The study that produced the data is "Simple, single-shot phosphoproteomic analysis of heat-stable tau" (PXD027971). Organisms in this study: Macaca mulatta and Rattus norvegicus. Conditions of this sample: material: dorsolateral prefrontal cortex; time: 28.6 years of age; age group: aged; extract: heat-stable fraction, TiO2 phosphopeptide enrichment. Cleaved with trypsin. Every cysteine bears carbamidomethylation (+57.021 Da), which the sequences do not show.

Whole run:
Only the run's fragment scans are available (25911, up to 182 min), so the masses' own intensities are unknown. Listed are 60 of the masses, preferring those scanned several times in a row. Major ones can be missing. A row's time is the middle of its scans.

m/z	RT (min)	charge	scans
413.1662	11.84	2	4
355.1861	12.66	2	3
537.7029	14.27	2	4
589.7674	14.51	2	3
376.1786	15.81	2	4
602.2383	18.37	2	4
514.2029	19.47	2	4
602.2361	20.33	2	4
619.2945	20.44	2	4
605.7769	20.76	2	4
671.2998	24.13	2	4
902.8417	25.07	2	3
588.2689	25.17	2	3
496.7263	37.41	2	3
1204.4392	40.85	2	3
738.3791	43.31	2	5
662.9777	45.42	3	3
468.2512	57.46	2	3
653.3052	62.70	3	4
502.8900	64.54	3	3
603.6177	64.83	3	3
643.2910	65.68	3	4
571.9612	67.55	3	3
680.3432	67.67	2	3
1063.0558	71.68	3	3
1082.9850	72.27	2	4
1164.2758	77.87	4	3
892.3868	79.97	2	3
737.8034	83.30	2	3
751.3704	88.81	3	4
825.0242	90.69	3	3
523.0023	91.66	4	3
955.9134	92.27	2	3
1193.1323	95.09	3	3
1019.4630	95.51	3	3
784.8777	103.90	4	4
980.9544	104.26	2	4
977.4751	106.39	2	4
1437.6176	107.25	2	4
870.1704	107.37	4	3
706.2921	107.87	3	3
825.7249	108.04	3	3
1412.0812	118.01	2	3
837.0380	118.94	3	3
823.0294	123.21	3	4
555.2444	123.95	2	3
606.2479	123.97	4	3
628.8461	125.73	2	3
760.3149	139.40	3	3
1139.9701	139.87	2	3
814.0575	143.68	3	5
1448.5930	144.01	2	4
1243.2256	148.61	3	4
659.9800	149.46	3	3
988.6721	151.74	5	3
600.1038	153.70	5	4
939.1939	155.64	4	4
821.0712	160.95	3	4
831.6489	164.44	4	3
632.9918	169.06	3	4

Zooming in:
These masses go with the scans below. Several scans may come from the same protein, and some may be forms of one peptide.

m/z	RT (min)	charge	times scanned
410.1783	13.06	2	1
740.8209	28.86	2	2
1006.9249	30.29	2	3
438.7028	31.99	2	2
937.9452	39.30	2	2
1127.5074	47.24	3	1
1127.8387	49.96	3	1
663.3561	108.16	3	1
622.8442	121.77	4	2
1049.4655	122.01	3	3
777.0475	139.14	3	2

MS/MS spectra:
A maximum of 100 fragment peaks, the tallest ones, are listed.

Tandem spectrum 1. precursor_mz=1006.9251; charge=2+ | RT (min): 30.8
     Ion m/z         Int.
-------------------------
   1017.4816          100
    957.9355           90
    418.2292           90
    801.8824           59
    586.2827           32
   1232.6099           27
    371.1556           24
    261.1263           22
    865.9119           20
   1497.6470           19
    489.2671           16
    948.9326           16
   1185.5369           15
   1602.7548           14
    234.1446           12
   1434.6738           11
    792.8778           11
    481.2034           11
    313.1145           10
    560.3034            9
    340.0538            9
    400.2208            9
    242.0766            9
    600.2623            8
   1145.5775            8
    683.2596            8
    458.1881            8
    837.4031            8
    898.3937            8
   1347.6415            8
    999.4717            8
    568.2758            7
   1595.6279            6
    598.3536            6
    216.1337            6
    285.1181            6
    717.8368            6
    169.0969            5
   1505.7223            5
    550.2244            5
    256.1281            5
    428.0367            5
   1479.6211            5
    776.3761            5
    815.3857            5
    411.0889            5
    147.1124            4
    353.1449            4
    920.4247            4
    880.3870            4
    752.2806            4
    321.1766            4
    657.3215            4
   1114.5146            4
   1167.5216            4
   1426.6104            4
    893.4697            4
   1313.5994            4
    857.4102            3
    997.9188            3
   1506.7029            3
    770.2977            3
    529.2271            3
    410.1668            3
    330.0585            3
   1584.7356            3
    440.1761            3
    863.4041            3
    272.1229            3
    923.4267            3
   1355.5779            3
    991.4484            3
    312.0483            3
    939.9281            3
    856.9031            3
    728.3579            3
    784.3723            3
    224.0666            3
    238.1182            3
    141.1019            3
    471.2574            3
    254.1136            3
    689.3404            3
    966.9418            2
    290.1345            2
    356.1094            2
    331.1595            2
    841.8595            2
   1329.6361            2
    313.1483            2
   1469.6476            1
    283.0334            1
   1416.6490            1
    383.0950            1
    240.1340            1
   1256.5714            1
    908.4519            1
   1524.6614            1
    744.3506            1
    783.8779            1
Peak labels: 141.1019 int AP-CO; 147.1124 y_1; 169.0969 int AP; 216.1337 y_2-H2O; 234.1446 y_2; 238.1182 int PAS-H2O; 240.1340 int APA; 242.0766 b_3-H3PO4; 254.1136 int EAA-H2O; 256.1281 int PAS; 272.1229 int EAA; 283.0334 b_2; 313.1145 b_4-H3PO4; 313.1483 int DSK-H2O; 321.1766 y_3; 331.1595 int DSK; 340.0538 b_3; 371.1556 int PASD; 383.0950 a_4; 400.2208 y_4-H2O; 410.1668 b_5-H3PO4; 411.0889 b_4; 418.2292 y_4; 458.1881 int PASDS; 471.2574 y_5-H2O; 481.2034 b_6-H3PO4; 489.2671 y_5; 529.2271 int PGSSEA; 560.3034 y_6; 586.2827 int PASDSK; 683.2596 b_8-H3PO4; 689.3404 y_7; 717.8368 y_15²⁺; 744.3506 y_16-H2O²⁺; 770.2977 b_9-H3PO4; 776.3761 y_8; 792.8778 y_17-H2O²⁺; 801.8824 y_17²⁺; 837.4031 y_18²⁺; 856.9031 y_19-H2O²⁺; 857.4102 y_19-H2O²⁺ M+1; 863.4041 y_9; 865.9119 y_19²⁺; 898.3937 b_10-H3PO4; 920.4247 y_10; 923.4267 y_20²⁺; 957.9355 precursor-H3PO4²⁺; 997.9188 precursor-H2O²⁺; 999.4717 y_11-H2O; 1017.4816 y_11; 1145.5775 y_12; 1232.6099 y_13; 1329.6361 y_14-H2O; 1347.6415 y_14; 1355.5779 b_15-H3PO4; 1416.6490 y_15-H2O; 1426.6104 b_16-H3PO4; 1434.6738 y_15; 1497.6470 b_17-H3PO4; 1505.7223 y_16; 1584.7356 y_17-H2O; 1595.6279 b_17; 1602.7548 y_17
Rank 1: S[Phospho]DGAPASDSKPGSSEAAPSSK
Match confidence: almost certain
Protein: Brain abundant membrane attached signal protein 1 (BASP1, H9ERL9)

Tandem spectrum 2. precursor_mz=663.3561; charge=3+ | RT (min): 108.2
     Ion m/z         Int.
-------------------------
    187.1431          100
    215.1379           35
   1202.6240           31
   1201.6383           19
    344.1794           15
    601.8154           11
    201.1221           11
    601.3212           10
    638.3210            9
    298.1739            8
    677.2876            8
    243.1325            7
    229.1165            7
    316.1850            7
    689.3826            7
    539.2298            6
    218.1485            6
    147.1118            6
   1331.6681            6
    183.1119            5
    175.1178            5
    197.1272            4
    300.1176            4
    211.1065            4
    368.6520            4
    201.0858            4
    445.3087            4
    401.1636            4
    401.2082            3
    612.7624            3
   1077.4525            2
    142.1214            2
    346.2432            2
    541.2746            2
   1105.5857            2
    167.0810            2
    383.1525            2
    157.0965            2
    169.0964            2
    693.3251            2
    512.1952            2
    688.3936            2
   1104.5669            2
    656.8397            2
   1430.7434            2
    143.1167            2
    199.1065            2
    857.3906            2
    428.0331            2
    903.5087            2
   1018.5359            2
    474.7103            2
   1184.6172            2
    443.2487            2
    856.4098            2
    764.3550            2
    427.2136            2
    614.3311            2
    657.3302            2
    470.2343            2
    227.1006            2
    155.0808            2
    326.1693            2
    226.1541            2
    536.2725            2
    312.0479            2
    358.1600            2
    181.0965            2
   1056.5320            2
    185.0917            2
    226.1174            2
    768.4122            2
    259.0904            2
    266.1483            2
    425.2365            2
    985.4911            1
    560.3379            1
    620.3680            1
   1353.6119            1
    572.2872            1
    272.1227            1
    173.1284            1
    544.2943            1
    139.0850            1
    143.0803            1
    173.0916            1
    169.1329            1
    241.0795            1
Peak labels: 147.1118 y_1; 157.0965 int PS-CO; 167.0810 int PS-H2O; 185.0917 int PS; 187.1431 a_2; 197.1272 b_2-H2O; 199.1065 int EP-CO; 201.1221 y_2-NH3; 211.1065 int EV-H2O; 215.1379 b_2; 218.1485 y_2; 227.1006 int EP; 229.1165 int EV; 243.1325 int LE; 298.1739 b_3-H2O; 300.1176 int PSD; 316.1850 b_3; 326.1693 int VEP; 344.1794 int TLE; 346.2432 y_3; 358.1600 int EVE; 401.1636 int PSDT; 443.2487 y_8-NH3²⁺; 445.3087 y_4; 601.3212 y_11²⁺; 656.8397 y_12-H2O²⁺; 657.3302 y_12-NH3²⁺; 688.3936 y_6; 768.4122 b_7-H2O; 1184.6172 y_11-NH3; 1201.6383 y_11
Rank 1: TITLEVEPSDTIENVKAK selected as M+1
Match confidence: about even
Also possible: TITLEVKPSDTNEDVKAK (less likely)
Protein: Ubiquitin-ribosomal protein eL40 fusion protein (Uba52, P62986, Rattus norvegicus) (or a close relative), if the peptide is right

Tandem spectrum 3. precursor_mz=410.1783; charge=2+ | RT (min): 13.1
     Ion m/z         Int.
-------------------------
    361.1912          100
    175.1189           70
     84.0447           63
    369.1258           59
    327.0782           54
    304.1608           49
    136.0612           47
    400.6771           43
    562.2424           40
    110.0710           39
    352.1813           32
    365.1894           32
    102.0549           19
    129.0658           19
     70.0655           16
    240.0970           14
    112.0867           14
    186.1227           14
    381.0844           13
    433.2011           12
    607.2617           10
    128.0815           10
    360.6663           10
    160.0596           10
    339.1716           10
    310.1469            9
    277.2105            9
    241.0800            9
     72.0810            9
Peak labels: none made
Rank 1: unidentified

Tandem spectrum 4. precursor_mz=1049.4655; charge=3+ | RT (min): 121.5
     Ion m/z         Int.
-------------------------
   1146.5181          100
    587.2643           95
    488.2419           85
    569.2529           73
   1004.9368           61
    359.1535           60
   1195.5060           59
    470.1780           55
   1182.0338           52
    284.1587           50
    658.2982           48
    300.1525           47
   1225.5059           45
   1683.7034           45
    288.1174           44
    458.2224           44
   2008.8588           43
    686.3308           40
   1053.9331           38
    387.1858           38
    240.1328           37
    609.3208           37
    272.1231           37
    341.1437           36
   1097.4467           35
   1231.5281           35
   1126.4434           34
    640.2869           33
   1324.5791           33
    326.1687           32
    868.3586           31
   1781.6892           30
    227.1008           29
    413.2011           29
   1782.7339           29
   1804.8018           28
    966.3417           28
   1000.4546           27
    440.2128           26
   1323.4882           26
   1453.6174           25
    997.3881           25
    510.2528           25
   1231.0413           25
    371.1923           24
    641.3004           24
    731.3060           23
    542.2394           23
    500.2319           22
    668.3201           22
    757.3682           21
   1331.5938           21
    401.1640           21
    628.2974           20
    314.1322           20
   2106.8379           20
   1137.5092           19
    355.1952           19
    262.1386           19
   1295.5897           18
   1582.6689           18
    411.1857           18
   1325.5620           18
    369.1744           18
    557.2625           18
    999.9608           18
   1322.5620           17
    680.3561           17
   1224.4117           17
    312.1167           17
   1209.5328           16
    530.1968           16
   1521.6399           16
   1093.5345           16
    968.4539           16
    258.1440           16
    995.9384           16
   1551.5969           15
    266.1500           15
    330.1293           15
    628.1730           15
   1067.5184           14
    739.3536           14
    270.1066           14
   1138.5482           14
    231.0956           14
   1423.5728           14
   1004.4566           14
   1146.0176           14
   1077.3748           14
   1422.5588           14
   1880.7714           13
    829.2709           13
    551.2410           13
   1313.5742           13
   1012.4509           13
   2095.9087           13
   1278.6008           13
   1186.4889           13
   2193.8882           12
Peak labels: none made
Rank 1: no peptide assigned

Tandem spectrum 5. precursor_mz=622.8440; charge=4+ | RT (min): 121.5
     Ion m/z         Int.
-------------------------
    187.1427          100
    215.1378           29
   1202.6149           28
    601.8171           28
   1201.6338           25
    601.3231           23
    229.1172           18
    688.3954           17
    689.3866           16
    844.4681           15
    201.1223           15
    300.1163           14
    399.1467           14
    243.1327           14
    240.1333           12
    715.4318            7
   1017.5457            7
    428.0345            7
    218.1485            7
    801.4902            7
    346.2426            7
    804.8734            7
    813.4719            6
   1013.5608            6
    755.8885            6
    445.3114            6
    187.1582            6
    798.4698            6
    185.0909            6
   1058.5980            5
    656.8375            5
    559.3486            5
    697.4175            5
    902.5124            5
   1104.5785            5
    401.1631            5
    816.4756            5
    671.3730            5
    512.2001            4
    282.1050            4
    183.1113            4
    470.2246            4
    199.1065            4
Peak labels: 185.0909 int PS; 187.1427 a_2; 201.1223 y_2-NH3; 215.1378 b_2; 218.1485 y_2; 229.1172 int EV; 243.1327 int LE; 282.1050 int PSD-H2O; 300.1163 int PSD; 346.2426 y_3; 401.1631 int PSDT; 445.3114 y_4; 559.3486 y_5; 601.3231 y_11²⁺; 656.8375 y_12-H2O²⁺; 671.3730 y_6-NH3; 688.3954 y_6; 697.4175 b_7-H2O; 715.4318 b_7; 798.4698 b_8-H2O; 816.4756 b_8; 902.5124 y_8; 1017.5457 y_9; 1058.5980 b_10; 1104.5785 y_10; 1201.6338 y_11
Rank 1: TLTGKTITLEVEPSDTIENVKAK selected as M+1
Match confidence: highly likely
Protein: Ubiquitin-ribosomal protein eL40 fusion protein (Uba52, P62986, Rattus norvegicus) (or a close relative)

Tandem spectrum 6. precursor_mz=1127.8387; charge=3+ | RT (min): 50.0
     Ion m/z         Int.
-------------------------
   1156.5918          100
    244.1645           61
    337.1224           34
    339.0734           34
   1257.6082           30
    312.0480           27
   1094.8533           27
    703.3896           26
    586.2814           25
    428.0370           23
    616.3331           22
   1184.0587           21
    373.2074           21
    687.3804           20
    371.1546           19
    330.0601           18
Peak labels: 244.1645 y_2; 616.3331 y_6; 687.3804 y_7; 1094.8533 precursor-H3PO4³⁺; 1156.5918 y_12; 1184.0587 y_25-H3PO4²⁺; 1257.6082 y_13
Rank 1: SDGAPASDSKPGSSEAAPSS[Phospho]KETPAATEAPSSTPK selected as M+1
Match confidence: less likely
Also possible: SDGAPASDSKPGSSEAAPS[Phospho]SKETPAATEAPSSTPK selected as M+1 (less likely); SDGAPASDSKPGSSEAAPSSKET[Phospho]PAATEAPSSTPK selected as M+1 (less likely); SDGAPASDSKPGSS[Phospho]EAAPSSKETPAATEAPSSTPK selected as M+1 (less likely)
Protein: Brain abundant membrane attached signal protein 1 (BASP1, H9ERL9), if the peptide is right

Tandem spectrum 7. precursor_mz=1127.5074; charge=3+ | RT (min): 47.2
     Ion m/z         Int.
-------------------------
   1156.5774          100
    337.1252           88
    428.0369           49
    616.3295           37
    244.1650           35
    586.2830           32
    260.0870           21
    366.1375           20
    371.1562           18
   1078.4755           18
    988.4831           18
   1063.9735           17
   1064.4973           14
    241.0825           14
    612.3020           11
Peak labels: 244.1650 y_2; 260.0870 b_3; 371.1562 int PASD; 586.2830 int PASDSK; 616.3295 y_6; 988.4831 y_10; 1063.9735 b_23-H3PO4²⁺; 1156.5774 y_12
Rank 1: SDGAPASDSKPGSSEAAPSSKET[Phospho]PAATEAPSSTPK
Match confidence: less likely
Also possible: SDGAPASDSKPGSSEAAPSS[Phospho]KETPAATEAPSSTPK (less likely); SDGAPASDSKPGSSEAAPS[Phospho]SKETPAATEAPSSTPK (less likely); SDGAPASDS[Phospho]KPGSSEAAPSSKETPAATEAPSSTPK (less likely)
Protein: Brain abundant membrane attached signal protein 1 (BASP1, H9ERL9), if the peptide is right

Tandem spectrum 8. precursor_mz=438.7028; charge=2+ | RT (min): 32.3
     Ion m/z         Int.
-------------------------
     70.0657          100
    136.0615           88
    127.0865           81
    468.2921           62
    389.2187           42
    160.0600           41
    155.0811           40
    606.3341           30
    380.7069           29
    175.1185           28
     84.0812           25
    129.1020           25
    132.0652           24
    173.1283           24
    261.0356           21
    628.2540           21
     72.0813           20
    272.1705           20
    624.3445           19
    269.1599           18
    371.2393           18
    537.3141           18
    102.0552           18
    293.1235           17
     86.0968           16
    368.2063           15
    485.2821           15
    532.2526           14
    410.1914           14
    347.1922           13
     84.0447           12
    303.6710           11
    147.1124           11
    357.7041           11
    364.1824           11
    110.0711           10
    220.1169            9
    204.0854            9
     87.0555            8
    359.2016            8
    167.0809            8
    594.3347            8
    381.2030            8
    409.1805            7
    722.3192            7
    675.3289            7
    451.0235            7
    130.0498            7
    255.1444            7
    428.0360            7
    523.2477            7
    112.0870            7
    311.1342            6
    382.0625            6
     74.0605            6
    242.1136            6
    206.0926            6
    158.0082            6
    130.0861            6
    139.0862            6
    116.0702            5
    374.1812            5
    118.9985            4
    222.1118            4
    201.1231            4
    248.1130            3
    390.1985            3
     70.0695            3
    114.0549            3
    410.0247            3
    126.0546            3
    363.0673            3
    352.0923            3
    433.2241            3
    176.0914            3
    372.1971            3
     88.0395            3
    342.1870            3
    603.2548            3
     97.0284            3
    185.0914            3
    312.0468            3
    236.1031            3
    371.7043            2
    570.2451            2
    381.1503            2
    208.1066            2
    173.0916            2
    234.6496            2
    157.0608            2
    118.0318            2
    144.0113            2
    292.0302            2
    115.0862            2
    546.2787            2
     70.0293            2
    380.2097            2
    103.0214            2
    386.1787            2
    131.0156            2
Peak labels: 70.0657 immonium P; 72.0813 immonium V; 112.0870 immonium R-NH3; 127.0865 a_2; 155.0811 b_2; 175.1185 y_1; 234.6496 y_4²⁺; 242.1136 b_3; 269.1599 y_5-H3PO4²⁺; 311.1342 b_4-H3PO4; 352.0923 int PSS[Phospho]; 371.2393 y_3; 410.1914 y_7²⁺; 468.2921 y_4; 537.3141 y_5-H3PO4; 624.3445 y_6-H3PO4; 722.3192 y_6
Rank 1: GPSS[Phospho]PPVR
Match confidence: highly likely
Protein: Cordon-bleu WH2 repeat protein (COBL, A0A1D5QW54)

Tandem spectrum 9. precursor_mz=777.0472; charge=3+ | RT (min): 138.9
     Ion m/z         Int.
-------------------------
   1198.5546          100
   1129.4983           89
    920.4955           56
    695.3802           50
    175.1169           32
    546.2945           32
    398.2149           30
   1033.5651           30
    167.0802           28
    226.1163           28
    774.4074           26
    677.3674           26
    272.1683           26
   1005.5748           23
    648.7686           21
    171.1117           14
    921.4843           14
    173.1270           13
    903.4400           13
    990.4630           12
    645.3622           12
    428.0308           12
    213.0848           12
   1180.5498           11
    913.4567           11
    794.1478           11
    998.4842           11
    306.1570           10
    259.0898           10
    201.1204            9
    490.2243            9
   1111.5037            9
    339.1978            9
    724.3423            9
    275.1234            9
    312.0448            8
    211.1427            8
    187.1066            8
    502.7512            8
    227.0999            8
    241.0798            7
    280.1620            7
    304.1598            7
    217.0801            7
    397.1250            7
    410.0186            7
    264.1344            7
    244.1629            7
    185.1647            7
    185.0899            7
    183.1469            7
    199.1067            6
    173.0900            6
Peak labels: 167.0802 int PS-H2O; 171.1117 int LG; 173.1270 int SL-CO; 175.1169 y_1; 183.1469 int LP-CO; 185.0899 int PS; 201.1204 int SL; 211.1427 int LP; 226.1163 int PQ; 241.0798 int EE-H2O; 259.0898 int EE; 339.1978 int LPQ; 398.2149 b_3; 546.2945 y_5; 645.3622 y_6; 648.7686 y_11²⁺; 677.3674 b_6-H2O; 695.3802 b_6; 774.4074 y_7; 903.4400 y_8; 920.4955 b_8; 1005.5748 a_9; 1033.5651 b_9; 1198.5546 y_11-H3PO4
Rank 1: LFHPSLPQLPS[Phospho]EEEVNSLGR
Match confidence: highly likely
Protein: Coiled-coil domain containing 149 (CCDC149, F6SES1)

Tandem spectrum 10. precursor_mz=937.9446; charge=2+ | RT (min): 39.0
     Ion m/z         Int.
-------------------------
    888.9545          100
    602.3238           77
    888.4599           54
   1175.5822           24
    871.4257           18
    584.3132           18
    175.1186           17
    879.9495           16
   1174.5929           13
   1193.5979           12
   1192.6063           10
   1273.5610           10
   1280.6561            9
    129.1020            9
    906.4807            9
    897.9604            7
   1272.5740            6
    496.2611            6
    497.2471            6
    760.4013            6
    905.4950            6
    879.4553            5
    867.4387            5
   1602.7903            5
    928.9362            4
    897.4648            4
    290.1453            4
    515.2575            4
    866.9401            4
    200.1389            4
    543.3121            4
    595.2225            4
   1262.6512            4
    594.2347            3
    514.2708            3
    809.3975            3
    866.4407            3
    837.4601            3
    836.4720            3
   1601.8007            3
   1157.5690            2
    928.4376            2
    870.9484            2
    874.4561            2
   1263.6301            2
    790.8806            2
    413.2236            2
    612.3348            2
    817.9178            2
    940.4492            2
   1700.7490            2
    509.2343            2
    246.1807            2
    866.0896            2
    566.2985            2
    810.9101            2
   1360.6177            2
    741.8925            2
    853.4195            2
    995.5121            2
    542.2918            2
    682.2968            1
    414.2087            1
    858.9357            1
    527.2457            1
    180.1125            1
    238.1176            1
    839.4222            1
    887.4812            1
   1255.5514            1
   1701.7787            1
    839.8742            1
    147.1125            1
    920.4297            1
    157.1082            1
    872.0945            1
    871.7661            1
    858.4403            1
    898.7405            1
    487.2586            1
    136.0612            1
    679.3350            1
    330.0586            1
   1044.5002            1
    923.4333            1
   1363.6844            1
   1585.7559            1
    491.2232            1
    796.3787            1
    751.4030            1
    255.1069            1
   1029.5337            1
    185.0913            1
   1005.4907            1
Peak labels: 157.1082 y_1-H2O; 175.1186 y_1; 255.1069 b_3-H2O; 290.1453 y_2; 487.2586 a_5; 497.2471 b_5-H2O; 515.2575 b_5; 928.9362 precursor-H2O²⁺; 1360.6177 y_11; 1585.7559 b_14; 1602.7903 y_13; 1700.7490 b_15
Rank 1: GNTNKFYMLDSRSADR
Match confidence: highly likely
Protein: Kelch domain-containing protein 2 (Klhdc2, Q3KRE6, Rattus norvegicus)

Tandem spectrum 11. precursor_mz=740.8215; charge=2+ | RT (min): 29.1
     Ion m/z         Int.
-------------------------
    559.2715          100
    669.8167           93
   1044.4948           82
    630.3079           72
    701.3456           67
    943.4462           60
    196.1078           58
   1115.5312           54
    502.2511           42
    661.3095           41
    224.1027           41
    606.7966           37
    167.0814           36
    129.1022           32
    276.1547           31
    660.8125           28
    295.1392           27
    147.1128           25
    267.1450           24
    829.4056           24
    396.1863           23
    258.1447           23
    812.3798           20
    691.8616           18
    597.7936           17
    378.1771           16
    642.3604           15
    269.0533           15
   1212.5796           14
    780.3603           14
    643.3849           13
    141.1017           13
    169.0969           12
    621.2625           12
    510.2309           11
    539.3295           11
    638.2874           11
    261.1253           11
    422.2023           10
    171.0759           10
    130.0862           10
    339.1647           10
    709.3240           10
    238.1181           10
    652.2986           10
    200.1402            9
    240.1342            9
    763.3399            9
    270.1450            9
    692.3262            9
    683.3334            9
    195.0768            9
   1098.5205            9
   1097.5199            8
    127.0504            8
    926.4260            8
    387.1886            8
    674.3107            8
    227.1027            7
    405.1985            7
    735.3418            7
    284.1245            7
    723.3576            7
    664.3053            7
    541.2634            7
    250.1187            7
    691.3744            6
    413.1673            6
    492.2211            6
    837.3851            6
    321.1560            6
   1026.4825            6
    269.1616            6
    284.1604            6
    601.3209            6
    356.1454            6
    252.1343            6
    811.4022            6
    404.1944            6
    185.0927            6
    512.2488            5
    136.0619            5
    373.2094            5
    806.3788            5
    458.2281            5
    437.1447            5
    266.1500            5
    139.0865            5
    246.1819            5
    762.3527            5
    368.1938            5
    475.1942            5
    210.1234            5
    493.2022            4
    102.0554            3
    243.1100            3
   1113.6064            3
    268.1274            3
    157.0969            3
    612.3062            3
Peak labels: 102.0554 immonium E; 129.1022 y_1-H2O; 130.0862 y_1-NH3; 141.1017 int PA-CO; 147.1128 y_1; 169.0969 int PA; 171.0759 b_2-H3PO4; 227.1027 int PE; 243.1100 int NQ; 252.1343 int PAT-H2O; 258.1447 y_2-H2O; 268.1274 b_3-H3PO4; 269.0533 b_2; 270.1450 int PAT; 276.1547 y_2; 284.1245 int GPE; 339.1647 b_4-H3PO4; 356.1454 int PEE; 387.1886 y_3-H2O; 405.1985 y_3; 413.1673 int GPEE; 437.1447 b_4; 502.2511 y_4; 512.2488 int PATNQ; 541.2634 y_5-H2O; 559.2715 y_5; 597.7936 y_12-H2O²⁺; 606.7966 y_12²⁺; 630.3079 y_6; 683.3334 y_7-H2O; 701.3456 y_7; 812.3798 y_8-NH3; 829.4056 y_8; 926.4260 y_9-NH3; 943.4462 y_9; 1026.4825 y_10-H2O; 1044.4948 y_10; 1097.5199 y_11-H2O; 1098.5205 y_11-H2O M+1; 1115.5312 y_11; 1212.5796 y_12
Rank 1: TS[Phospho]PATNQAAGPEEK
Match confidence: almost certain
Protein: Purkinje cell protein 4-like protein 1 (PCP4L1, H9FYP4)

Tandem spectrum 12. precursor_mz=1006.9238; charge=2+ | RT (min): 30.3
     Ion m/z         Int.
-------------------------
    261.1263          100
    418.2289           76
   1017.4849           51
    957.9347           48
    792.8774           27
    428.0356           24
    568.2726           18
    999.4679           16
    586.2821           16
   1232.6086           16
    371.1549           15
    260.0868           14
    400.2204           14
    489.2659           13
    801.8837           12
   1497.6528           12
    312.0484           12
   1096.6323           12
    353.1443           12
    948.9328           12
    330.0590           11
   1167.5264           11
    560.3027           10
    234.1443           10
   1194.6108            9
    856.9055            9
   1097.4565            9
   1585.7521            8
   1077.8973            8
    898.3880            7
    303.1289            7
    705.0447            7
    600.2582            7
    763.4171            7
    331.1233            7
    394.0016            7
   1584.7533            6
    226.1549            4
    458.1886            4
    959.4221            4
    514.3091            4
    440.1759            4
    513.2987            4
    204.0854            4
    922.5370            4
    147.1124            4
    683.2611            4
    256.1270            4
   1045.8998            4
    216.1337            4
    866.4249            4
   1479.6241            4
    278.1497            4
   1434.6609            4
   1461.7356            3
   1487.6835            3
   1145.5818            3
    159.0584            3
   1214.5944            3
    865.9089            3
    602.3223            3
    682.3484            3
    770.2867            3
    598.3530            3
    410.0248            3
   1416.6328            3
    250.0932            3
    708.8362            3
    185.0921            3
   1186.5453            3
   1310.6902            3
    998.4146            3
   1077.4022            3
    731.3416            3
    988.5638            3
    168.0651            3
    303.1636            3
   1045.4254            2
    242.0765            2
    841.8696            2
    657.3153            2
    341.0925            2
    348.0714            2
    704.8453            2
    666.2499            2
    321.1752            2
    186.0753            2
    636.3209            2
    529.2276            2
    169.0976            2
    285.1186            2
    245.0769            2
Same precursor as scan 1. A modification may sit on another residue here, which would move the fragments between the two sites. Recurring here: that scan's y_2, y_3, y_4, y_5, y_6, y_11, y_12 and y_13.
Peak labels: 147.1124 y_1; 169.0976 int AP; 185.0921 int PS; 216.1337 y_2-H2O; 226.1549 int KP; 234.1443 y_2; 242.0765 b_3-H2O; 256.1270 int APS; 260.0868 b_3; 303.1289 a_4; 303.1636 y_3-H2O; 321.1752 y_3; 331.1233 b_4; 400.2204 y_4-H2O; 418.2289 y_4; 458.1886 int PGSSE; 489.2659 y_5; 529.2276 int PGSSEA; 560.3027 y_6; 666.2499 int PAS[Phospho]DSK; 683.2611 b_8-H3PO4; 708.8362 y_15-H3PO4²⁺; 770.2867 b_9-H3PO4; 792.8774 y_17-H3PO4²⁺; 841.8696 y_17²⁺; 856.9055 y_19-H3PO4²⁺; 898.3880 b_10-H3PO4; 957.9347 precursor-H3PO4²⁺; 998.4146 precursor-NH3²⁺; 999.4679 y_11-H2O; 1017.4849 y_11; 1145.5818 y_12; 1214.5944 y_13-H2O; 1232.6086 y_13; 1487.6835 y_16-H3PO4; 1497.6528 b_17-H3PO4; 1584.7533 y_17-H3PO4; 1585.7521 y_17-H3PO4 M+1
Rank 1: SDGAPAS[Phospho]DSKPGSSEAAPSSK
Match confidence: highly likely
Protein: Brain abundant membrane attached signal protein 1 (BASP1, H9ERL9)

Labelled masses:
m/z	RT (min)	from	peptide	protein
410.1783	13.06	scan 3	unassigned	-
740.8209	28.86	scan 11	TS[Phospho]PATNQAAGPEEK	PCP4L1
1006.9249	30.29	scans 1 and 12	S[Phospho]DGAPASDSKPGSSEAAPSSK	BASP1
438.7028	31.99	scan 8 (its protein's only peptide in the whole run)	GPSS[Phospho]PPVR	COBL (rests on one peptide)
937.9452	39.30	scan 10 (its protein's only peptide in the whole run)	GNTNKFYMLDSRSADR	Klhdc2 (rests on one peptide)
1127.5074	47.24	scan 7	SDGAPASDSKPGSSEAAPSSKET[Phospho]PAATEAPSSTPK (only a guess)	BASP1, if the peptide is right
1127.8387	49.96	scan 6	SDGAPASDSKPGSSEAAPSS[Phospho]KETPAATEAPSSTPK selected as M+1 (only a guess)	BASP1, if the peptide is right
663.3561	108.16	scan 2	TITLEVEPSDTIENVKAK selected as M+1 (uncertain)	Uba52 (or a close relative), if the peptide is right
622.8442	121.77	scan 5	TLTGKTITLEVEPSDTIENVKAK selected as M+1	Uba52 (or a close relative)
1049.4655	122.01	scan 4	unassigned	-
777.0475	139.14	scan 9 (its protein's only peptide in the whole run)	LFHPSLPQLPS[Phospho]EEEVNSLGR	CCDC149 (rests on one peptide)